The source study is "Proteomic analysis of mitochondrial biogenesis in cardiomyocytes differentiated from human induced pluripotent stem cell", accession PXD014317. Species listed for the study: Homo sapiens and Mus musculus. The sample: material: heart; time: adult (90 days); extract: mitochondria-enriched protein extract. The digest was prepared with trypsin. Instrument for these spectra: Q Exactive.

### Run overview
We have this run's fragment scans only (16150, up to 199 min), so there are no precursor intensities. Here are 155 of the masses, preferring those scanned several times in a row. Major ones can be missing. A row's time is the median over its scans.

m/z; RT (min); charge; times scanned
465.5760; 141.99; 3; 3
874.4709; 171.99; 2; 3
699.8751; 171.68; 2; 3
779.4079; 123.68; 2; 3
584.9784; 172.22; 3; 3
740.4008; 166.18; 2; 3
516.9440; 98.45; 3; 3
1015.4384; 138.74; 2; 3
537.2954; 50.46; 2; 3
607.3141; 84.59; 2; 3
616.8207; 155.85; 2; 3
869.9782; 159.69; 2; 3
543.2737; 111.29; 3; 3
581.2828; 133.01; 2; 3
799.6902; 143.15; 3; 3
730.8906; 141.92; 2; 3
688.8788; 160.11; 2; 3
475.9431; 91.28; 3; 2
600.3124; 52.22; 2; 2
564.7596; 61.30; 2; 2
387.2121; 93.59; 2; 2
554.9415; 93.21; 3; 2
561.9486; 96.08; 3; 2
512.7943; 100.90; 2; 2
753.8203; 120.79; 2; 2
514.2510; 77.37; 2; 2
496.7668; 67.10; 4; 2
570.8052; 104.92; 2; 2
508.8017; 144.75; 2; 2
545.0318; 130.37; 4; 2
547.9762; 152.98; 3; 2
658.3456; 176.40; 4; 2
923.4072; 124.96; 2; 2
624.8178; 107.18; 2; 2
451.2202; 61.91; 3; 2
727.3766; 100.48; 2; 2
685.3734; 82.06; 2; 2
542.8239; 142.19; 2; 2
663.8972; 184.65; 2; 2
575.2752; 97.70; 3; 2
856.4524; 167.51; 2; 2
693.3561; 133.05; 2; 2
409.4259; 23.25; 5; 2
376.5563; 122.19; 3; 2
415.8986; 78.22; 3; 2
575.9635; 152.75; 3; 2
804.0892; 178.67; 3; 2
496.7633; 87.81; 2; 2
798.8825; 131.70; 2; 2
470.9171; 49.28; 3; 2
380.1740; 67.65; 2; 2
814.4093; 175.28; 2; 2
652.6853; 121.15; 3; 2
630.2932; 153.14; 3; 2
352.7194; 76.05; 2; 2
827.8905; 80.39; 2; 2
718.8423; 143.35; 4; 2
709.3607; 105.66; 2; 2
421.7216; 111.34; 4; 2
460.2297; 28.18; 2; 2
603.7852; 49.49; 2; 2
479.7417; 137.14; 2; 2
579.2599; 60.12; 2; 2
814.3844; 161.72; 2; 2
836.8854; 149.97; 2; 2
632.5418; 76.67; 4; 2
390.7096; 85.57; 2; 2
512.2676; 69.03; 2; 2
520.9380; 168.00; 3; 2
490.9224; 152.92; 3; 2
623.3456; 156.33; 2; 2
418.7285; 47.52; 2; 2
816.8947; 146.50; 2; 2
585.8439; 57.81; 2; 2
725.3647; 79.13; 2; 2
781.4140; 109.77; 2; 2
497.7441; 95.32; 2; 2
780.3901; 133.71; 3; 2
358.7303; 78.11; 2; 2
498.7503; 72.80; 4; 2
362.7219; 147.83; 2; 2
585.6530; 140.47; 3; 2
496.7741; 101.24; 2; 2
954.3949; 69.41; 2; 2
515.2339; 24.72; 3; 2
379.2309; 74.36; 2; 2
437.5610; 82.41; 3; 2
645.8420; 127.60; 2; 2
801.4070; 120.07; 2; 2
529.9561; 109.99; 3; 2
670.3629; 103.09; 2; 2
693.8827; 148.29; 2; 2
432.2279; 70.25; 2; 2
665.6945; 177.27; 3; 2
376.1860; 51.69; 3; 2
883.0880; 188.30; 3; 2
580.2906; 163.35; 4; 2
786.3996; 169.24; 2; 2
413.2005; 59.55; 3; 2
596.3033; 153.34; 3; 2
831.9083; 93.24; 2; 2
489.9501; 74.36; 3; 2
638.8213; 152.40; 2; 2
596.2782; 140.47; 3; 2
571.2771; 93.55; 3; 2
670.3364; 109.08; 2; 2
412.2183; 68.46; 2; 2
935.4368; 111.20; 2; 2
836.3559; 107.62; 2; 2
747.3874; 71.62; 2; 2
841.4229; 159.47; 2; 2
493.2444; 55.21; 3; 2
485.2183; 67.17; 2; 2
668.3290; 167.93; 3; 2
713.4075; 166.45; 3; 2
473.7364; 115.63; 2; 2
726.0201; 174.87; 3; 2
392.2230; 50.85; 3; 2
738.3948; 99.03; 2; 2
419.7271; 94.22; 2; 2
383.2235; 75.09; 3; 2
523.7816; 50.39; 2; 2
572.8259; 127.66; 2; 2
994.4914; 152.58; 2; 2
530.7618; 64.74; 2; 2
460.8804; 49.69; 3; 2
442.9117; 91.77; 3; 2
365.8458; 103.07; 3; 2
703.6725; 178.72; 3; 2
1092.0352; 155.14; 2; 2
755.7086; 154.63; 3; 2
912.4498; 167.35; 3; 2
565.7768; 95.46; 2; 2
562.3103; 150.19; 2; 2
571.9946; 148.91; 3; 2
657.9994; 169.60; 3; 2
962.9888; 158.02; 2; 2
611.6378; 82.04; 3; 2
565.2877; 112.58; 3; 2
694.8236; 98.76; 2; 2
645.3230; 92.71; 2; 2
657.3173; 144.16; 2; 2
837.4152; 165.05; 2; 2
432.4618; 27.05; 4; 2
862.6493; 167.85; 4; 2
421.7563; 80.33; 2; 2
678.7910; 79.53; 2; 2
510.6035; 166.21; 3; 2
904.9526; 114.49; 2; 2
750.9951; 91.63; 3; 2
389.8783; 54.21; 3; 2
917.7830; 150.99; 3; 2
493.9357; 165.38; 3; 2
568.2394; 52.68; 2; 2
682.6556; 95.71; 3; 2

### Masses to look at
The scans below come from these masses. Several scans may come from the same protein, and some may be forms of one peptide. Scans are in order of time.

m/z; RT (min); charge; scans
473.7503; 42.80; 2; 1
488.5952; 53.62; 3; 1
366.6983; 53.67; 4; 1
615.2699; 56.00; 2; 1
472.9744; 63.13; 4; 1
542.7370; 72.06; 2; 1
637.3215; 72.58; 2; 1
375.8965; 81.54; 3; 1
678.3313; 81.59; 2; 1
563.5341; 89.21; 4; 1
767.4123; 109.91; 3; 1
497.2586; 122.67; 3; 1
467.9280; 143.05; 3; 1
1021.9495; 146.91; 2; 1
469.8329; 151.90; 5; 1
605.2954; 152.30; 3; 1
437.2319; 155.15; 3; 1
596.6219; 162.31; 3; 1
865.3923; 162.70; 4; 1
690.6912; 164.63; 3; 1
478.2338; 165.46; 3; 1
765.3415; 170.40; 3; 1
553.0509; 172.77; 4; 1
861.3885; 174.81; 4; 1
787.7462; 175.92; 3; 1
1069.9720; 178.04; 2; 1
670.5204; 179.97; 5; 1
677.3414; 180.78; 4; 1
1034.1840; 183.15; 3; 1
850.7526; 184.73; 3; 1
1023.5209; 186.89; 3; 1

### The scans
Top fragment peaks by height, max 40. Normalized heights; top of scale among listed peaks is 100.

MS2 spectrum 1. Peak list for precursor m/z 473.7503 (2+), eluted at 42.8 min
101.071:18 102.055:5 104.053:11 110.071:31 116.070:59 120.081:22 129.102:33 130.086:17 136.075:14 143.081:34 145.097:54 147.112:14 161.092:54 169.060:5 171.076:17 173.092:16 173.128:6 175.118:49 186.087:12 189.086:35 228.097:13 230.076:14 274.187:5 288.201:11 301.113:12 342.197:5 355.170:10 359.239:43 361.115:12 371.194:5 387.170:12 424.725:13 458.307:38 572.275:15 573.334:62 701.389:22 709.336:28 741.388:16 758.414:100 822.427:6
What each peak is:
| m/z | ion |
|---|---|
| 175.118 | y1 |
| 288.201 | y2 |
| 359.239 | y3 |
| 458.307 | y4 |
| 573.334 | y5 |
| 701.389 | y6 |
| 758.414 | y7 |
| 189.086 | b2 |
| 342.197 | y6-H2O++ |
| 741.388 | y7-NH3 |
| 371.194 | y7-NH3++ |
| 171.076 | b2-H2O |
| 228.097 | b3-H2O |
| 161.092 | a2 |
| 186.087 | int(GQ) |
| 301.113 | int(GQD) |
| 101.071 | Imm-Q |
Sequence: STGQDVALR
Reliability: very high, 99%
Other contenders: -

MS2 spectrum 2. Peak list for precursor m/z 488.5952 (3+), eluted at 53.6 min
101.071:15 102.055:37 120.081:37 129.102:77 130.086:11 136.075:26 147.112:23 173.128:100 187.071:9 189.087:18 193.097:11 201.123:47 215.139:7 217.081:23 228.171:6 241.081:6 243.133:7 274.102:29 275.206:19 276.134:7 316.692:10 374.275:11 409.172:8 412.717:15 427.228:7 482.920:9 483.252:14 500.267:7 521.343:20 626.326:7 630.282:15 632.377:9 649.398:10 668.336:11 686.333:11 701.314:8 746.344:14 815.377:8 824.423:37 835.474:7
What each peak is:
| m/z | ion |
|---|---|
| 147.112 | y1 |
| 275.206 | y2 |
| 374.275 | y3 |
| 521.343 | y4 |
| 649.398 | y5 |
| 835.474 | y7 |
| 668.336 | y11++ |
| 500.267 | b4 |
| 686.333 | b6 |
| 815.377 | b7 |
| 129.102 | y1-H2O |
| 130.086 | y1-NH3 |
| 632.377 | y5-NH3 |
| 316.692 | y5-NH3++ |
| 482.920 | precursor-NH3+++ |
| 101.071 | Imm-Q |
| 102.055 | Imm-E |
| 120.081 | Imm-F |
| 483.252 | precursor-NH3+++ 13C |
Sequence: KLEEEGEQFVKK
Reliability: very high, 99%
Other contenders: -

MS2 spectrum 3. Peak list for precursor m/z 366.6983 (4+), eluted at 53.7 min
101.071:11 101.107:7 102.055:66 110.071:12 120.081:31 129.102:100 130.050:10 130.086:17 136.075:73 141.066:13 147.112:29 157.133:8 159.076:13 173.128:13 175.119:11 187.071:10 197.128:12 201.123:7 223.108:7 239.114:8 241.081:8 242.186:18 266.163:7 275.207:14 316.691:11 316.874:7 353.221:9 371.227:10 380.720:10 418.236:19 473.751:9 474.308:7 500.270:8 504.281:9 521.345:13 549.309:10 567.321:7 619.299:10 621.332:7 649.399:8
Same neutral mass as scan 2, in a different charge state and at about the same time. Shared peaks include scan 2's b4, y1, y2, y4 and y5.
What each peak is:
| m/z | ion |
|---|---|
| 147.112 | y1 |
| 275.207 | y2 |
| 521.345 | y4 |
| 649.399 | y5 |
| 418.236 | y7++ |
| 242.186 | b2 |
| 371.227 | b3 |
| 500.270 | b4 |
| 129.102 | y1-H2O |
| 130.086 | y1-NH3 |
| 316.691 | y5-NH3++ |
| 380.720 | y6-H2O++ |
| 473.751 | y8-H2O++ |
| 353.221 | b3-H2O |
| 101.107 | a1 |
| 101.071 | Imm-Q |
| 102.055 | Imm-E |
| 120.081 | Imm-F |
Sequence: KLEEEGEQFVKK
Reliability: very high, 99%
Other contenders: -

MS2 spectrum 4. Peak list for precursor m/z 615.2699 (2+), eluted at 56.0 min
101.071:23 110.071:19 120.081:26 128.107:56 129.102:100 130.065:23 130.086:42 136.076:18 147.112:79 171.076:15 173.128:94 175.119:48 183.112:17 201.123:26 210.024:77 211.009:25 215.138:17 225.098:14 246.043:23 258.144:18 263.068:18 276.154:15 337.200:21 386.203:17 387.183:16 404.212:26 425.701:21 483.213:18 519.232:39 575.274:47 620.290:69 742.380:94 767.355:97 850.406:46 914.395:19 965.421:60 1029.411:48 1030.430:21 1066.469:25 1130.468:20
What each peak is:
| m/z | ion |
|---|---|
| 147.112 | y1 |
| 276.154 | y2 |
| 404.212 | y3 |
| 519.232 | y4 |
| 620.290 | y5 |
| 767.355 | y6 |
| 914.395 | y7 |
| 1029.411 | y8 |
| 1130.468 | y9 |
| 201.123 | b2 |
| 129.102 | y1-H2O |
| 130.086 | y1-NH3 |
| 258.144 | y2-H2O |
| 386.203 | y3-H2O |
| 387.183 | y3-NH3 |
| 965.421 | y8-CH4SO |
| 1066.469 | y9-CH4SO |
| 183.112 | b2-H2O |
| 173.128 | a2 |
| 263.068 | int(DM(+15.99)) |
| 101.071 | Imm-Q |
| 120.081 | Imm-F |
Sequence: VTDM(+15.99)FTDQEK
Reliability: very high, 99%
Other contenders: -

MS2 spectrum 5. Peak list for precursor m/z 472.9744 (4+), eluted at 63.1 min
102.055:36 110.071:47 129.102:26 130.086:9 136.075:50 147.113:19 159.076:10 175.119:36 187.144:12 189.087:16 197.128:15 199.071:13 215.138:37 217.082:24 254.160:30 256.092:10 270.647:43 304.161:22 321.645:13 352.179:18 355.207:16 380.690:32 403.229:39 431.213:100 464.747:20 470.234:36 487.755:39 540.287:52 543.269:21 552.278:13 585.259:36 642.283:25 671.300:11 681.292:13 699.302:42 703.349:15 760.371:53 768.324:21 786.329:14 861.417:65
What each peak is:
| m/z | ion |
|---|---|
| 175.119 | y1 |
| 304.161 | y2 |
| 403.229 | y3 |
| 540.287 | y4 |
| 270.647 | y4++ |
| 703.349 | y5 |
| 352.179 | y5++ |
| 760.371 | y6 |
| 380.690 | y6++ |
| 861.417 | y7 |
| 431.213 | y7++ |
| 487.755 | y8++ |
| 552.278 | y9++ |
| 254.160 | b2 |
| 355.207 | b3 |
| 470.234 | b4 |
| 585.259 | b5 |
| 642.283 | b6 |
| 321.645 | b6++ |
| 699.302 | b7 |
| 786.329 | b8 |
| 543.269 | y9-H2O++ |
| 681.292 | b7-H2O |
| 768.324 | b8-H2O |
| 159.076 | int(TG) |
| 187.144 | int(IT-CO) |
| 189.087 | int(TD-CO) |
| 197.128 | int(IT-H2O) |
| 199.071 | int(TD-H2O) |
| 215.138 | int(IT) |
| 217.082 | int(TD) |
| 102.055 | Imm-E |
| 110.071 | Imm-H |
| 136.075 | Imm-Y |
Sequence: RPTDDGGSEITGYHVER
Reliability: very high, 99%
Other contenders: -

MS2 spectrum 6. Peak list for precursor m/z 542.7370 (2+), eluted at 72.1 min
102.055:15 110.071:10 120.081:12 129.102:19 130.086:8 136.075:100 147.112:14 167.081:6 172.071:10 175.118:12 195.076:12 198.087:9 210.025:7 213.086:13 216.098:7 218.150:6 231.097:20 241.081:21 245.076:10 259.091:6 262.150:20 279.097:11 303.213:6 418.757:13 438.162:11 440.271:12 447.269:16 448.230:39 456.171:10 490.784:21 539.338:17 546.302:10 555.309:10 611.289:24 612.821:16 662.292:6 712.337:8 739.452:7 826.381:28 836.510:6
What each peak is:
| m/z | ion |
|---|---|
| 175.118 | y1 |
| 262.150 | y2 |
| 448.230 | y3 |
| 611.289 | y4 |
| 712.337 | y5 |
| 826.381 | y7 |
| 259.091 | b2 |
| 241.081 | b2-H2O |
| 456.171 | b5-H2O |
| 102.055 | a1 |
| 231.097 | a2 |
| 198.087 | int(GGT-H2O) |
| 216.098 | int(GGT) |
| 136.075 | Imm-Y |
Sequence: EEGGTYWSR
Reliability: very high, 99%
Other contenders: -

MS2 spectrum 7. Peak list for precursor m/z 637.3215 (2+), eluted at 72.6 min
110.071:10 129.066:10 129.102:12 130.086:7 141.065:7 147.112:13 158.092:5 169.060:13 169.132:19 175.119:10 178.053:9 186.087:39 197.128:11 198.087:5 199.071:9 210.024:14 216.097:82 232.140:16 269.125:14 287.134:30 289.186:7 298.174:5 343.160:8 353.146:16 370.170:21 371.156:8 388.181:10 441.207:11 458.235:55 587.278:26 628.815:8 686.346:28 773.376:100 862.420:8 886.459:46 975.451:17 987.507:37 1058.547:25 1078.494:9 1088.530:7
What each peak is:
| m/z | ion |
|---|---|
| 175.119 | y1 |
| 232.140 | y2 |
| 458.235 | y4 |
| 587.278 | y5 |
| 686.346 | y6 |
| 773.376 | y7 |
| 886.459 | y8 |
| 987.507 | y9 |
| 1058.547 | y10 |
| 216.097 | b2 |
| 287.134 | b3 |
| 388.181 | b4 |
| 158.092 | y1-NH3 |
| 441.207 | y4-NH3 |
| 198.087 | b2-H2O |
| 199.071 | b2-NH3 |
| 269.125 | b3-H2O |
| 370.170 | b4-H2O |
| 371.156 | b4-NH3 |
| 186.087 | int(NA) |
Sequence: TNATLSVEPEGR
Reliability: very high, 99%
Other contenders: -

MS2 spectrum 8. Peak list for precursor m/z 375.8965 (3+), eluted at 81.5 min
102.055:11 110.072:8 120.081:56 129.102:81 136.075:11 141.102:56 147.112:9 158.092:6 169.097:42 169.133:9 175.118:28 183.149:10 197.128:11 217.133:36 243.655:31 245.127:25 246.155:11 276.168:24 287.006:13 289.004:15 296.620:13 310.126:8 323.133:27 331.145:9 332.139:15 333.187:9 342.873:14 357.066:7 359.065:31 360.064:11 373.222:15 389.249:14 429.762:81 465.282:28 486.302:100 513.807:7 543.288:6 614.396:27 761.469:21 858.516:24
What each peak is:
| m/z | ion |
|---|---|
| 175.118 | y1 |
| 276.168 | y2 |
| 389.249 | y3 |
| 486.302 | y4 |
| 243.655 | y4++ |
| 614.396 | y5 |
| 761.469 | y6 |
| 858.516 | y7 |
| 429.762 | y7++ |
| 465.282 | y8++ |
| 513.807 | y9++ |
| 342.873 | y9+++ |
| 197.128 | b2 |
| 158.092 | y1-NH3 |
| 169.133 | a2 |
| 141.102 | int(PA-CO) |
| 169.097 | int(PA) |
| 217.133 | int(PF-CO) |
| 245.127 | int(PF) |
| 373.222 | int(PFK) |
| 120.081 | Imm-F |
Sequence: VPAPFKPITR
Reliability: very high, 99%
Other contenders: -

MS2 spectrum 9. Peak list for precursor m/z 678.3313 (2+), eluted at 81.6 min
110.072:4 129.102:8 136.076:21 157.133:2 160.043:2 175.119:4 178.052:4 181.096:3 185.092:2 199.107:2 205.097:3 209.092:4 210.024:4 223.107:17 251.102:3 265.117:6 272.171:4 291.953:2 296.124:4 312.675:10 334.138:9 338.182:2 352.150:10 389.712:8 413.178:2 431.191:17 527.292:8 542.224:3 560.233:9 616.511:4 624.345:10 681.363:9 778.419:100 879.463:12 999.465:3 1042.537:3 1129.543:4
What each peak is:
| m/z | ion |
|---|---|
| 175.119 | y1 |
| 272.171 | y2 |
| 527.292 | y5 |
| 624.345 | y6 |
| 312.675 | y6++ |
| 681.363 | y7 |
| 778.419 | y8 |
| 389.712 | y8++ |
| 879.463 | y9 |
| 1042.537 | y10 |
| 1129.543 | y11 |
| 209.092 | b2-H2O |
| 296.124 | b3-H2O |
| 560.233 | b5-H2O |
| 199.107 | a2 |
| 185.092 | int(PS) |
| 223.107 | int(SY-CO) |
| 251.102 | int(SY) |
| 265.117 | int(YT) |
| 334.138 | int(SYT-H2O) |
| 352.150 | int(SYT) |
| 136.076 | Imm-Y |
Sequence: EPSYTPGPPSAPR
Reliability: very high, 99%
Other contenders: -

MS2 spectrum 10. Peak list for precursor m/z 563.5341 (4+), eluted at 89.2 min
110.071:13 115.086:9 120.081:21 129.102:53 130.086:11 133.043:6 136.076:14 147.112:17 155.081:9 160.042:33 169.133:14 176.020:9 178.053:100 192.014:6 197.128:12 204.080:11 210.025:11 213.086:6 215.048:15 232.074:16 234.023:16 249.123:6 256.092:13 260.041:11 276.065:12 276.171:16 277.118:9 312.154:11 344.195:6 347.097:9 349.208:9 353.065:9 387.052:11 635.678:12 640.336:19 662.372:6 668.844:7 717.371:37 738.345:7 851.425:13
What each peak is:
| m/z | ion |
|---|---|
| 147.112 | y1 |
| 349.208 | y3 |
| 662.372 | y6 |
| 640.336 | y12++ |
| 668.844 | y13++ |
| 717.371 | y14++ |
| 635.678 | y18+++ |
| 232.074 | b2 |
| 347.097 | b3 |
| 129.102 | y1-H2O |
| 130.086 | y1-NH3 |
| 204.080 | a2 |
| 312.154 | int(DPV) |
| 344.195 | int(PVF) |
| 110.071 | Imm-H |
| 120.081 | Imm-F |
| 133.043 | Imm-C(cam) |
Sequence: AC(+57.02)DPVFKPGPPTNAHVVDTTK
Reliability: high, 90%
Other contenders: -

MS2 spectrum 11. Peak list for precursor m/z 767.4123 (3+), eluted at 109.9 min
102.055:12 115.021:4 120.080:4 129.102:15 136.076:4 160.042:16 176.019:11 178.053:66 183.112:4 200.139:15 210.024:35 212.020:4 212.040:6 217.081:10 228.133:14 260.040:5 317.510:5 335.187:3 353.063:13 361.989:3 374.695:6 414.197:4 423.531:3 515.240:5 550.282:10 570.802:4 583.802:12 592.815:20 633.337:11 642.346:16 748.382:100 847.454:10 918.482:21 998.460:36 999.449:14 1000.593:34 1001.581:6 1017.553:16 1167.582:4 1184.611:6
What each peak is:
| m/z | ion |
|---|---|
| 335.187 | y3 |
| 550.282 | y5 |
| 748.382 | y7 |
| 374.695 | y7++ |
| 847.454 | y8 |
| 918.482 | y9 |
| 1017.553 | y10 |
| 228.133 | b2 |
| 1184.611 | b10 |
| 592.815 | b10++ |
| 642.346 | b11++ |
| 129.102 | y1-H2O |
| 1167.582 | b10-NH3 |
| 583.802 | b10-H2O++ |
| 633.337 | b11-H2O++ |
| 200.139 | a2 |
| 217.081 | int(SE) |
| 414.197 | int(PTSQ) |
| 102.055 | Imm-E |
Sequence: QVLLKEEQSEVVAVPTSQTSK
Reliability: high, 90%
Other contenders: -

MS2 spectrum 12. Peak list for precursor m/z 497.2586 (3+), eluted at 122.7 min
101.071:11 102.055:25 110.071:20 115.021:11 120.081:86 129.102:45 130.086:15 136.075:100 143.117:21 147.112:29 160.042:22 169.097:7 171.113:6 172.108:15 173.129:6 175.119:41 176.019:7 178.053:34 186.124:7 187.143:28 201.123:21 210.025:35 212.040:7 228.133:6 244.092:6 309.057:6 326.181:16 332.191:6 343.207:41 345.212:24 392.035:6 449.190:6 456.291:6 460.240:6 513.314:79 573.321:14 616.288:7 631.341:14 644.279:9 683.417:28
What each peak is:
| m/z | ion |
|---|---|
| 175.119 | y1 |
| 343.207 | y3 |
| 172.108 | y3++ |
| 456.291 | y4 |
| 513.314 | y5 |
| 683.417 | y7 |
| 201.123 | b2 |
| 326.181 | y3-NH3 |
| 173.129 | a2 |
| 143.117 | int(GI-CO) |
| 169.097 | int(PA) |
| 171.113 | int(GI) |
| 228.133 | int(GIG) |
| 244.092 | int(EN) |
| 102.055 | Imm-E |
| 136.075 | Imm-Y |
Sequence: VTAENEYGIGLPAR
Reliability: very high, 99%
Other contenders: -

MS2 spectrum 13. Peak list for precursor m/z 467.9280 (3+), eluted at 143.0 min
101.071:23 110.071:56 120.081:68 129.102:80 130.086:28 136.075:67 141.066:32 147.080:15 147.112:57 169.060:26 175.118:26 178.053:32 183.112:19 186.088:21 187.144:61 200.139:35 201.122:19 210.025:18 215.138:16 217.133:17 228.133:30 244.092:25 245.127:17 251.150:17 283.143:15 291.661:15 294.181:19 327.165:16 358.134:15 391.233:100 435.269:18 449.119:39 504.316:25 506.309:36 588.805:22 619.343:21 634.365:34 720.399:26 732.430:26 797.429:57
What each peak is:
| m/z | ion |
|---|---|
| 147.112 | y1 |
| 294.181 | y2 |
| 391.233 | y3 |
| 504.316 | y4 |
| 619.343 | y5 |
| 732.430 | y6 |
| 186.088 | b2 |
| 129.102 | y1-H2O |
| 130.086 | y1-NH3 |
| 169.060 | b2-NH3 |
| 327.165 | b6-NH3++ |
| 358.134 | int(NDQ) |
| 101.071 | Imm-Q |
| 120.081 | Imm-F |
Sequence: ANDQLKIDIPFK
Reliability: very high, 99%
Other contenders: -

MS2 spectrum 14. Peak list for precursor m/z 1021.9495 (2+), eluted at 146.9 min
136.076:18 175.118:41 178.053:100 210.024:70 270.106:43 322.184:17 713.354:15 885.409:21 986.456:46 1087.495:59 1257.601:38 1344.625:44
What each peak is:
| m/z | ion |
|---|---|
| 175.118 | y1 |
| 322.184 | y2 |
| 713.354 | y5 |
| 885.409 | y7 |
| 986.456 | y8 |
| 1087.495 | y9 |
| 1257.601 | y11 |
| 1344.625 | y12 |
| 270.106 | b3-H2O |
| 136.076 | Imm-Y |
Sequence: GTEYTM(+15.99)SGLTTGDEYVFR
Reliability: high, 90%
Other contenders: -

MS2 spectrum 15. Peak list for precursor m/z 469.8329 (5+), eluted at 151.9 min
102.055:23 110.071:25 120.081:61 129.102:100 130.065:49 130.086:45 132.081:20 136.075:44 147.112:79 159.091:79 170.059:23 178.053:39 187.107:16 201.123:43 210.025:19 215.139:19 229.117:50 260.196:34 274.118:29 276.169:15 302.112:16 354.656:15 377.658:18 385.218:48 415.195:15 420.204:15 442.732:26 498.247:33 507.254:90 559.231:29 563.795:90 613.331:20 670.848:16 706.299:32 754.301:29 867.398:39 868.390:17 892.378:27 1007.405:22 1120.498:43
What each peak is:
| m/z | ion |
|---|---|
| 147.112 | y1 |
| 260.196 | y2 |
| 385.218 | y6++ |
| 442.732 | y7++ |
| 507.254 | y8++ |
| 563.795 | y9++ |
| 613.331 | y10++ |
| 670.848 | y11++ |
| 229.117 | b2 |
| 415.195 | b3 |
| 1120.498 | b9 |
| 129.102 | y1-H2O |
| 130.086 | y1-NH3 |
| 498.247 | y8-H2O++ |
| 201.123 | a2 |
| 274.118 | int(DW-CO) |
| 276.169 | int(FK) |
| 302.112 | int(DW) |
| 102.055 | Imm-E |
| 110.071 | Imm-H |
| 120.081 | Imm-F |
| 159.091 | Imm-W |
Sequence: IDWFKDEADVLEDDRTHIK
Reliability: very high, 99%
Other contenders: -

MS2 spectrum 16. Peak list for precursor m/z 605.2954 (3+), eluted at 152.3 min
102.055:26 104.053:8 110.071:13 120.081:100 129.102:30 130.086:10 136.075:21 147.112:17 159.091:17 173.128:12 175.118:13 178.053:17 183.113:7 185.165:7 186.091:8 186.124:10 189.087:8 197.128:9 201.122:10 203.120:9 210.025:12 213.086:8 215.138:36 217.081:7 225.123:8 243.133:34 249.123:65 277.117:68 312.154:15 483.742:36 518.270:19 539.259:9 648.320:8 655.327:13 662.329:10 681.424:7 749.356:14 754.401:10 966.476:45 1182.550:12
What each peak is:
| m/z | ion |
|---|---|
| 147.112 | y1 |
| 518.270 | y4 |
| 655.327 | y5 |
| 754.401 | y6 |
| 966.476 | y8 |
| 483.742 | y8++ |
| 1182.550 | y10 |
| 648.320 | y11++ |
| 277.117 | b2 |
| 129.102 | y1-H2O |
| 130.086 | y1-NH3 |
| 539.259 | y9-H2O++ |
| 249.123 | a2 |
| 173.128 | int(LS-CO) |
| 183.113 | int(LS-H2O) |
| 189.087 | int(SE-CO) |
| 201.122 | int(LS) |
| 213.086 | int(PD) |
| 215.138 | int(EI-CO) |
| 217.081 | int(SE) |
| 225.123 | int(EI-H2O) |
| 243.133 | int(EI) |
| 312.154 | int(PDV) |
| 102.055 | Imm-E |
| 110.071 | Imm-H |
| 120.081 | Imm-F |
| 159.091 | Imm-W |
Sequence: FEIELSEPDVHGQWK
Reliability: very high, 99%
Other contenders: -

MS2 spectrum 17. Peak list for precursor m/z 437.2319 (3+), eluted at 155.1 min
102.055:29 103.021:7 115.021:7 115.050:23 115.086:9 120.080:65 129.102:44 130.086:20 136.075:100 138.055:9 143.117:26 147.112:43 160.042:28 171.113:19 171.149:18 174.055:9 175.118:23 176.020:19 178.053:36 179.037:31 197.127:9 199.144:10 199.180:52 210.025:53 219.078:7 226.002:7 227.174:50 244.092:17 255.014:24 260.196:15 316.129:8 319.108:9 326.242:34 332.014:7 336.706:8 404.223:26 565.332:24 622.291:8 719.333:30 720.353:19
What each peak is:
| m/z | ion |
|---|---|
| 147.112 | y1 |
| 260.196 | y2 |
| 565.332 | y5 |
| 115.050 | b2 |
| 244.092 | b3 |
| 129.102 | y1-H2O |
| 130.086 | y1-NH3 |
| 102.055 | Imm-E |
| 120.080 | Imm-F |
Sequence: GGELGLAM(+15.99)ASFLK
Reliability: high, 90%
Other contenders: -

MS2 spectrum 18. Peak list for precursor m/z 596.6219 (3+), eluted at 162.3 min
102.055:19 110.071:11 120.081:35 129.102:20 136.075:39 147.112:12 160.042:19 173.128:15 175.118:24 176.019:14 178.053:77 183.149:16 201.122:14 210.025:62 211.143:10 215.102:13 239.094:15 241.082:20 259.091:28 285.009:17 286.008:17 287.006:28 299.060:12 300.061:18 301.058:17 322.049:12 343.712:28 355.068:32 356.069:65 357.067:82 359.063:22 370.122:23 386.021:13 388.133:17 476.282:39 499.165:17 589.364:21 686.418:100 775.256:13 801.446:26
What each peak is:
| m/z | ion |
|---|---|
| 175.118 | y1 |
| 476.282 | y4 |
| 589.364 | y5 |
| 686.418 | y6 |
| 343.712 | y6++ |
| 801.446 | y7 |
| 259.091 | b2 |
| 388.133 | b3 |
| 775.256 | b6 |
| 241.082 | b2-H2O |
| 370.122 | b3-H2O |
| 499.165 | b4-H2O |
| 102.055 | a1 |
Sequence: EEEEEELVDPLTTVR
Reliability: very high, 99%
Other contenders: -

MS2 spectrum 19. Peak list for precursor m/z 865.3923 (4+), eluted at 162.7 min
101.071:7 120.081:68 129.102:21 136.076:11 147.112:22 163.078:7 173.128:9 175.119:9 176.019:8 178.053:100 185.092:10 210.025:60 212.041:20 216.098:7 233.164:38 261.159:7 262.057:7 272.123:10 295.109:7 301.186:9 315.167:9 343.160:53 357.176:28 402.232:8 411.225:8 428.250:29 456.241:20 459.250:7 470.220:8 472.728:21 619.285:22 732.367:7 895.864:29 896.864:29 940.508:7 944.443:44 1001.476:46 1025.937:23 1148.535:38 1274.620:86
What each peak is:
| m/z | ion |
|---|---|
| 147.112 | y1 |
| 402.232 | y4 |
| 459.250 | y5 |
| 619.285 | y6 |
| 732.367 | y7 |
| 944.443 | y9 |
| 472.728 | y9++ |
| 1001.476 | y10 |
| 1148.535 | y11 |
| 261.159 | b2 |
| 1025.937 | b18++ |
| 129.102 | y1-H2O |
| 233.164 | a2 |
| 357.176 | int(LDQ) |
| 470.220 | int(PSGLD) |
| 101.071 | Imm-Q |
| 120.081 | Imm-F |
| 136.076 | Imm-Y |
Sequence: LFPSGLDQKDM(+15.99)HGDSEYNIM(+15.99)FGPDIC(+57.02)GPGTK
Reliability: high, 90%
Other contenders: -
Looks chimeric with: VGDAIPSVEVFEGEPGK [z=2] - b3 272.123, y3 301.186, b4 343.160, b5 456.241, y12 1274.620

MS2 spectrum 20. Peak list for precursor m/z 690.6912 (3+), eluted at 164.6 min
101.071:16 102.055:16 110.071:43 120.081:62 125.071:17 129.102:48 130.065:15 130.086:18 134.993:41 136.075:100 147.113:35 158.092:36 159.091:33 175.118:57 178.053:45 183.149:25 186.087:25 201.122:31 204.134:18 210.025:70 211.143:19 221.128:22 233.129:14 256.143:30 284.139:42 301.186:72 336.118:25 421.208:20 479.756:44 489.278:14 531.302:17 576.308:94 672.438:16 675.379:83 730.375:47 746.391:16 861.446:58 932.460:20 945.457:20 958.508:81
What each peak is:
| m/z | ion |
|---|---|
| 175.118 | y1 |
| 489.278 | y4 |
| 675.379 | y6 |
| 861.446 | y7 |
| 958.508 | y8 |
| 479.756 | y8++ |
| 211.143 | b2 |
| 576.308 | b5 |
| 730.375 | b7 |
| 158.092 | y1-NH3 |
| 183.149 | a2 |
| 201.122 | int(VT) |
| 256.143 | int(PW-CO) |
| 284.139 | int(PW) |
| 136.075 | Imm-Y |
| 159.091 | Imm-W |
Sequence: LPYTTPGPPSTPWVSNVTR
Reliability: high, 90%
Other contenders: -

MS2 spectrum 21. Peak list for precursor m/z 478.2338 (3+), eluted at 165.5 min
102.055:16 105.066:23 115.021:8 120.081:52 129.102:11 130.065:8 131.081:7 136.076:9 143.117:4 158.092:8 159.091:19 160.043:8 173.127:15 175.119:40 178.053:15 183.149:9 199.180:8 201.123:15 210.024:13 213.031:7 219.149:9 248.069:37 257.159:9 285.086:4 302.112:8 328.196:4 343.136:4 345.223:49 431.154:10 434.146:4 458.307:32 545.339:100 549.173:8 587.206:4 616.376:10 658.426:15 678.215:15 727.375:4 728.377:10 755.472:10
What each peak is:
| m/z | ion |
|---|---|
| 175.119 | y1 |
| 345.223 | y3 |
| 458.307 | y4 |
| 545.339 | y5 |
| 658.426 | y6 |
| 755.472 | y7 |
| 248.069 | b2 |
| 434.146 | b3 |
| 549.173 | b4 |
| 678.215 | b5 |
| 158.092 | y1-NH3 |
| 257.159 | y2-NH3 |
| 328.196 | y3-NH3 |
| 173.127 | int(LS-CO) |
| 201.123 | int(LS) |
| 302.112 | int(WD) |
| 431.154 | int(WDE) |
| 102.055 | Imm-E |
| 159.091 | Imm-W |
Sequence: SC(+57.02)WDEPLSIAVR
Reliability: very high, 99%
Other contenders: -

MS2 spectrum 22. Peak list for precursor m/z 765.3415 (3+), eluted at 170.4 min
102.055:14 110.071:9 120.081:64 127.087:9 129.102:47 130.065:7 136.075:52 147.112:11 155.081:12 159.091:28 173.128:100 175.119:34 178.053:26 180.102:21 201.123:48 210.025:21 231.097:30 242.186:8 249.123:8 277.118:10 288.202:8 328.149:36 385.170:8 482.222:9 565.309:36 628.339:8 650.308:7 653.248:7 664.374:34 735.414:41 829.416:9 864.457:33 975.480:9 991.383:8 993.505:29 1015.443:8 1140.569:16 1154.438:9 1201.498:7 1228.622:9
What each peak is:
| m/z | ion |
|---|---|
| 175.119 | y1 |
| 288.202 | y2 |
| 565.309 | y4 |
| 664.374 | y5 |
| 735.414 | y6 |
| 864.457 | y7 |
| 993.505 | y8 |
| 1140.569 | y9 |
| 201.123 | b2 |
| 991.383 | b8 |
| 1154.438 | b9 |
| 975.480 | y8-H2O |
| 173.128 | a2 |
| 231.097 | int(ET) |
| 249.123 | int(FE-CO) |
| 277.118 | int(FE) |
| 102.055 | Imm-E |
| 110.071 | Imm-H |
| 120.081 | Imm-F |
| 136.075 | Imm-Y |
Sequence: SIETM(+15.99)HM(+15.99)EYFEEAVNYLR
Reliability: very high, 99%
Other contenders: -

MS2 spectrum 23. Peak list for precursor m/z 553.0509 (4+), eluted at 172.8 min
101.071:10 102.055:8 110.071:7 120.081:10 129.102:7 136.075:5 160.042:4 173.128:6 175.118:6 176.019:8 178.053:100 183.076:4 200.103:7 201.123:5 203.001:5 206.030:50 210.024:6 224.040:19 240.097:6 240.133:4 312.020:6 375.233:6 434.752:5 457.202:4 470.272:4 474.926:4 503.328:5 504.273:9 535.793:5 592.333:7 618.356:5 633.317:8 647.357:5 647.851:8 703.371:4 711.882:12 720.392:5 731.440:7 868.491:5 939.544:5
What each peak is:
| m/z | ion |
|---|---|
| 503.328 | y4 |
| 618.356 | y5 |
| 731.440 | y6 |
| 868.491 | y7 |
| 434.752 | y7++ |
| 939.544 | y8 |
| 470.272 | y8++ |
| 535.793 | y9++ |
| 592.333 | y10++ |
| 720.392 | y12++ |
| 200.103 | b2 |
| 457.202 | b4 |
| 129.102 | y1-H2O |
| 647.357 | y11-H2O++ |
| 647.851 | y11-NH3++ |
| 711.882 | y12-NH3++ |
| 183.076 | b2-NH3 |
| 101.071 | Imm-Q |
| 102.055 | Imm-E |
| 110.071 | Imm-H |
Sequence: AQQEITVQQLMAHLDSIRK
Reliability: very high, 99%
Other contenders: -

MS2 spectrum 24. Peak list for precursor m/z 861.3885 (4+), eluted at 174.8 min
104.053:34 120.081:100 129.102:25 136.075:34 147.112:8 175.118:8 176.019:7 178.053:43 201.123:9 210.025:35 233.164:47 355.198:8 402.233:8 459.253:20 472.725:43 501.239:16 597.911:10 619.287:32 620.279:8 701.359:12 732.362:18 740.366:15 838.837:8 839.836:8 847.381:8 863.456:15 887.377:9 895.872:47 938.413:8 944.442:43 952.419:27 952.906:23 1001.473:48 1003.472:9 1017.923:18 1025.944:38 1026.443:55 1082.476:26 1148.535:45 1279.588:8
Against scan 19, this peptide measures about 16.02 Da lighter. Recurring here: scan 19's y4, y5, y6, y7, y9, y9++, y10 and y11.
What each peak is:
| m/z | ion |
|---|---|
| 147.112 | y1 |
| 402.233 | y4 |
| 459.253 | y5 |
| 619.287 | y6 |
| 732.362 | y7 |
| 944.442 | y9 |
| 472.725 | y9++ |
| 1001.473 | y10 |
| 501.239 | y10++ |
| 1148.535 | y11 |
| 1279.588 | y12 |
| 887.377 | b16++ |
| 1025.944 | b18++ |
| 1082.476 | b19++ |
| 129.102 | y1-H2O |
| 233.164 | a2 |
| 355.198 | int(PSGL) |
| 104.053 | Imm-M |
| 120.081 | Imm-F |
| 136.075 | Imm-Y |
| 1026.443 | b18++ 13C |
Sequence: LFPSGLDQKDM(+15.99)HGDSEYNIMFGPDIC(+57.02)GPGTK
Reliability: high, 90%
Other contenders: -

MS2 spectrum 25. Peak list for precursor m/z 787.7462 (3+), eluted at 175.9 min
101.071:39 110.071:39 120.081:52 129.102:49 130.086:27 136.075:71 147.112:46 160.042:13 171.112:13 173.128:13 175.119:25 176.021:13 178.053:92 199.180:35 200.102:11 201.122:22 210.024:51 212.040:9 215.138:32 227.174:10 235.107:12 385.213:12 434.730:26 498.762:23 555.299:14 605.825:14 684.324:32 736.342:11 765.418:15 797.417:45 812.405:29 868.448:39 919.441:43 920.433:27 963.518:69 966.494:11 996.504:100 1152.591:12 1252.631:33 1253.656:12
What each peak is:
| m/z | ion |
|---|---|
| 147.112 | y1 |
| 765.418 | y7 |
| 963.518 | y9 |
| 1252.631 | y12 |
| 385.213 | b3 |
| 684.324 | b6 |
| 797.417 | b7 |
| 868.448 | b8 |
| 434.730 | b8++ |
| 996.504 | b9 |
| 498.762 | b9++ |
| 555.299 | b10++ |
| 605.825 | b11++ |
| 129.102 | y1-H2O |
| 130.086 | y1-NH3 |
| 201.122 | a2 |
| 200.102 | int(AQ) |
| 215.138 | int(IT) |
| 101.071 | Imm-Q |
Sequence: DIRPSDIAQITSTPTSSMLTVK
Reliability: high, 90%
Other contenders: -

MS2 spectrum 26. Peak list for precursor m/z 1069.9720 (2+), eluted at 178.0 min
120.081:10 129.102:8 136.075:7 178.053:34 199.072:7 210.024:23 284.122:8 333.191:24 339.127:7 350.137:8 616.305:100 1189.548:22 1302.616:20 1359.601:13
What each peak is:
| m/z | ion |
|---|---|
| 333.191 | y2 |
| 616.305 | y5 |
| 1189.548 | y10 |
| 1302.616 | y11 |
| 129.102 | y1-H2O |
| 199.072 | b2-H2O |
| 284.122 | int(PGE) |
| 350.137 | int(SFD) |
| 120.081 | Imm-F |
Sequence: ESASFDAEISEEDIPGEWK
Reliability: low, 60%
Other contenders: -

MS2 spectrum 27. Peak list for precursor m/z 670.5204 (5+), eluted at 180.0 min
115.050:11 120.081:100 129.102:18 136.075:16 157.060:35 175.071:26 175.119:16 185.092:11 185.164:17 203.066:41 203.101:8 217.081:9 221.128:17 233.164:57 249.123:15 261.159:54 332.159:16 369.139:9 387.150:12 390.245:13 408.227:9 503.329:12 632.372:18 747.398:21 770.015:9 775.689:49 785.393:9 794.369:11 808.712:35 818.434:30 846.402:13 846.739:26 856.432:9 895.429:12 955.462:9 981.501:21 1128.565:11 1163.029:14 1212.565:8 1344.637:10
What each peak is:
| m/z | ion |
|---|---|
| 175.119 | y1 |
| 390.245 | y3 |
| 503.329 | y4 |
| 632.372 | y5 |
| 747.398 | y6 |
| 818.434 | y7 |
| 981.501 | y8 |
| 1128.565 | y9 |
| 1344.637 | y11 |
| 955.462 | y15++ |
| 1163.029 | y19++ |
| 775.689 | y19+++ |
| 1212.565 | y20++ |
| 808.712 | y20+++ |
| 846.402 | y21+++ |
| 895.429 | y22+++ |
| 203.066 | b2 |
| 387.150 | b4-H2O |
| 794.369 | b7-H2O |
| 175.071 | a2 |
| 185.092 | int(TT-H2O) |
| 203.101 | int(TT) |
| 217.081 | int(DT) |
| 221.128 | int(TF-CO) |
| 233.164 | int(FL-CO) |
| 249.123 | int(TF) |
| 261.159 | int(FL) |
| 408.227 | int(FLF) |
| 120.081 | Imm-F |
| 136.075 | Imm-Y |
| 846.739 | y21+++ 13C |
Sequence: SDTTFLFLVGQDDHNWKSEFYADEISKR
Reliability: very high, 99%
Other contenders: -

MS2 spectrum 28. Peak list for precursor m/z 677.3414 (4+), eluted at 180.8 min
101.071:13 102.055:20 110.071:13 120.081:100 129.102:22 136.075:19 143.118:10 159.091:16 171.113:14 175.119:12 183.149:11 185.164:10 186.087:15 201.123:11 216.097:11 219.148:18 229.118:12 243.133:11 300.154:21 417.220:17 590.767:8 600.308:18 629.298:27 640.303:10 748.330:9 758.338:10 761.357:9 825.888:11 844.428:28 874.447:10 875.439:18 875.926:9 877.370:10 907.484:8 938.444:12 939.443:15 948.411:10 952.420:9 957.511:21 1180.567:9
What each peak is:
| m/z | ion |
|---|---|
| 175.119 | y1 |
| 417.220 | y4 |
| 629.298 | y6 |
| 758.338 | y7 |
| 952.420 | y9 |
| 590.767 | y11++ |
| 640.303 | y12++ |
| 761.357 | y14++ |
| 825.888 | y15++ |
| 600.308 | b5 |
| 844.428 | b7 |
| 957.511 | b8 |
| 186.087 | int(GQ) |
| 201.123 | int(VE-CO) |
| 229.118 | int(VE) |
| 243.133 | int(EL) |
| 101.071 | Imm-Q |
| 102.055 | Imm-E |
| 110.071 | Imm-H |
| 120.081 | Imm-F |
Sequence: RDVQTPFLVELEVLDGHEPDGGQR
Reliability: very high, 99%
Other contenders: -

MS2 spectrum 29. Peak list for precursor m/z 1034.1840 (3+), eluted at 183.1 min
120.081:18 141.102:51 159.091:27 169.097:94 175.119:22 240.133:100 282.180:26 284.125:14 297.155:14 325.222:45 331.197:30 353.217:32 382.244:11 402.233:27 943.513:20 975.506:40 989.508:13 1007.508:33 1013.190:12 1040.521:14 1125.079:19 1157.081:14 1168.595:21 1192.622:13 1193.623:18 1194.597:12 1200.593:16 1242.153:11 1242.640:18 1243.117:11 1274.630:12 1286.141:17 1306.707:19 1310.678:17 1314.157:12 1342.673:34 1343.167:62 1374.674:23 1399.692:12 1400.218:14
What each peak is:
| m/z | ion |
|---|---|
| 175.119 | y1 |
| 1007.508 | y16++ |
| 1157.081 | y19++ |
| 1200.593 | y20++ |
| 1374.674 | y24++ |
| 169.097 | b2 |
| 240.133 | b3 |
| 353.217 | b4 |
| 975.506 | y16-CH4SO++ |
| 1125.079 | y19-CH4SO++ |
| 1168.595 | y20-CH4SO++ |
| 1342.673 | y24-CH4SO++ |
| 141.102 | a2 |
| 325.222 | a4 |
| 282.180 | int(PAL) |
| 120.081 | Imm-F |
| 159.091 | Imm-W |
| 1343.167 | y24-CH4SO++ 13C |
Sequence: APALGGSFSGLEPM(+15.99)GLLWAM(+15.99)EPERPLWR
Reliability: high, 90%
Other contenders: -

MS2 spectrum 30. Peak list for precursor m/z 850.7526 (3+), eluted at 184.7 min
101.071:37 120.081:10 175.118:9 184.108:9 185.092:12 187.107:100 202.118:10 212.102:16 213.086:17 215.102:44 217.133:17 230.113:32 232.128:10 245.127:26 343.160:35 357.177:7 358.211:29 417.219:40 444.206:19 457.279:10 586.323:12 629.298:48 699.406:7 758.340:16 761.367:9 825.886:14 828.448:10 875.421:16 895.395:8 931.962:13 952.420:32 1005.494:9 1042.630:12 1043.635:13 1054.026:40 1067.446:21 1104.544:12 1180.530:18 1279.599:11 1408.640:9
Relative to scan 28, the neutral mass is about 156.10 Da lighter. Shared peaks include that scan's y1, y4, y6, y7, y9, y14++ and y15++. Shifted by that mass: scan 28's b5 to 444.206 (b4 here).
What each peak is:
| m/z | ion |
|---|---|
| 175.118 | y1 |
| 417.219 | y4 |
| 629.298 | y6 |
| 758.340 | y7 |
| 895.395 | y8 |
| 952.420 | y9 |
| 1067.446 | y10 |
| 1180.530 | y11 |
| 1279.599 | y12 |
| 1408.640 | y13 |
| 761.367 | y14++ |
| 825.886 | y15++ |
| 875.421 | y16++ |
| 931.962 | y17++ |
| 1005.494 | y18++ |
| 1054.026 | y19++ |
| 1104.544 | y20++ |
| 215.102 | b2 |
| 343.160 | b3 |
| 444.206 | b4 |
| 187.107 | a2 |
| 185.092 | int(PD-CO) |
| 202.118 | int(QT-CO) |
| 212.102 | int(QT-H2O) |
| 213.086 | int(PD) |
| 217.133 | int(PF-CO) |
| 230.113 | int(QT) |
| 245.127 | int(PF) |
| 358.211 | int(PFL) |
| 457.279 | int(PFLV) |
| 586.323 | int(PFLVE) |
| 699.406 | int(PFLVEL) |
| 101.071 | Imm-Q |
| 120.081 | Imm-F |
Sequence: DVQTPFLVELEVLDGHEPDGGQR
Reliability: very high, 99%
Other contenders: -

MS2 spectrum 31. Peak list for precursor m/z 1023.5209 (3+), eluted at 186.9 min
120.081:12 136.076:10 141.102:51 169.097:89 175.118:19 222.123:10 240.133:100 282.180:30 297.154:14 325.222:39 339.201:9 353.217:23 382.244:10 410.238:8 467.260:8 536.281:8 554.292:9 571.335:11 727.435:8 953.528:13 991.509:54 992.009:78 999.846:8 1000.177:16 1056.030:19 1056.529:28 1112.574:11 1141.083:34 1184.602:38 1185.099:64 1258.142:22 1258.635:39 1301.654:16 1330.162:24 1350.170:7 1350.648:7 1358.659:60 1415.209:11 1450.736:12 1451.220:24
Relative to scan 29, this peptide measures about 31.99 Da lighter. Recurring here: that scan's b2, b3, b4 and y1. Shifted by that mass, divided by the ion's charge: scan 29's y16++ to 991.509, y19++ to 1141.083, y24++ to 1358.659.
What each peak is:
| m/z | ion |
|---|---|
| 175.118 | y1 |
| 571.335 | y4 |
| 727.435 | y5 |
| 953.528 | y7 |
| 991.509 | y16++ |
| 1056.030 | y17++ |
| 1112.574 | y18++ |
| 1141.083 | y19++ |
| 1258.142 | y21++ |
| 1301.654 | y22++ |
| 1330.162 | y23++ |
| 1358.659 | y24++ |
| 1415.209 | y25++ |
| 1450.736 | y26++ |
| 999.846 | y27+++ |
| 169.097 | b2 |
| 240.133 | b3 |
| 353.217 | b4 |
| 410.238 | b5 |
| 467.260 | b6 |
| 554.292 | b7 |
| 1184.602 | b13 |
| 1350.170 | y24-NH3++ |
| 222.123 | b3-H2O |
| 536.281 | b7-H2O |
| 141.102 | a2 |
| 325.222 | a4 |
| 382.244 | a5 |
| 282.180 | int(PAL) |
| 339.201 | int(PALG) |
| 120.081 | Imm-F |
| 992.009 | y16++ 13C |
| 1000.177 | y27+++ 13C |
| 1056.529 | y17++ 13C |
| 1258.635 | y21++ 13C |
Sequence: APALGGSFSGLEPMGLLWAMEPERPLWR
Reliability: very high, 99%
Other contenders: -

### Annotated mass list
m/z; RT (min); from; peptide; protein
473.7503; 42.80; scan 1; STGQDVALR; Ttn
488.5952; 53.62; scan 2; KLEEEGEQFVKK; Scp2
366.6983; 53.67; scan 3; KLEEEGEQFVKK; Scp2
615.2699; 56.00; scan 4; VTDM(+15.99)FTDQEK; Ccdc90b
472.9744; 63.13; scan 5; RPTDDGGSEITGYHVER; Ttn
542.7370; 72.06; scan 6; EEGGTYWSR; Ttn
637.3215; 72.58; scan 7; TNATLSVEPEGR; Acot2
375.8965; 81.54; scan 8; VPAPFKPITR; MRPL16
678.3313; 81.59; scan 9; EPSYTPGPPSAPR; Ttn
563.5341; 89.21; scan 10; AC(+57.02)DPVFKPGPPTNAHVVDTTK; Ttn
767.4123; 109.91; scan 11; QVLLKEEQSEVVAVPTSQTSK; Ttn
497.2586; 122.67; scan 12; VTAENEYGIGLPAR; Ttn
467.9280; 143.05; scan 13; ANDQLKIDIPFK; Ttn
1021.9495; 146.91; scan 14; GTEYTM(+15.99)SGLTTGDEYVFR; Ttn
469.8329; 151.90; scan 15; IDWFKDEADVLEDDRTHIK; Ttn
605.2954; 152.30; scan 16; FEIELSEPDVHGQWK; Ttn
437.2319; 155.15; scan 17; GGELGLAM(+15.99)ASFLK; Acot2 (or a close relative)
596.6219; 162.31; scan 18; EEEEEELVDPLTTVR; Uqcrh (or a close relative)
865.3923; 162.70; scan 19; LFPSGLDQKDM(+15.99)HGDSEYNIM(+15.99)FGPDIC(+57.02)GPGTK; Calr
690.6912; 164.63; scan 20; LPYTTPGPPSTPWVSNVTR; Ttn
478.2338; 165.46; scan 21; SC(+57.02)WDEPLSIAVR; Acot2 (or a close relative)
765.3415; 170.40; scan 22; SIETM(+15.99)HM(+15.99)EYFEEAVNYLR; Acot2
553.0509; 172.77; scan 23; AQQEITVQQLMAHLDSIRK; Ccdc90b
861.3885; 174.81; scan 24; LFPSGLDQKDM(+15.99)HGDSEYNIMFGPDIC(+57.02)GPGTK; Calr
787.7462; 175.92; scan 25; DIRPSDIAQITSTPTSSMLTVK; Ttn
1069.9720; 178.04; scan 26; ESASFDAEISEEDIPGEWK (uncertain); Ttn, if the peptide is right
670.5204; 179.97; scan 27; SDTTFLFLVGQDDHNWKSEFYADEISKR; Acot2 (or a close relative)
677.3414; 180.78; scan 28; RDVQTPFLVELEVLDGHEPDGGQR; Acot2
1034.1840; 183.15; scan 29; APALGGSFSGLEPM(+15.99)GLLWAM(+15.99)EPERPLWR; Acot2
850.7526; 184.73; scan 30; DVQTPFLVELEVLDGHEPDGGQR; Acot2
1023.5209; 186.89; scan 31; APALGGSFSGLEPMGLLWAMEPERPLWR; Acot2

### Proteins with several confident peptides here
- Scans 1, 5, 6, 9, 10, 11, 12, 13, 14, 15, 16, 20 and 25: 13 peptides of Titin (Ttn, A2ASS6). These scans cover residues 3977-3985, 4002-4022, 13559-13573, 17428-17436, 18639-18657, 22208-22229, 22383-22399, 24896-24909, 25702-25722, 27197-27208, 27928-27945, 28454-28472 and 31126-31138 of its 35213 residues. Scan 26 may belong here too.
- Scans 4 and 23: 2 peptides of Coiled-coil domain-containing protein 90B, mitochondrial (Ccdc90b, Q8C3X2). These scans cover residues 106-124 and 177-186 of its 256 residues.
- Scans 7, 17, 21, 22, 27, 28, 29, 30 and 31: 8 peptides of Acyl-coenzyme A thioesterase 2, mitochondrial (Acot2, Q9QYR9). These scans cover residues 42-65, 106-133, 137-160, 240-257, 275-287 and 353-380 of its 453 residues. 3 of the peptides could also come from a close relative.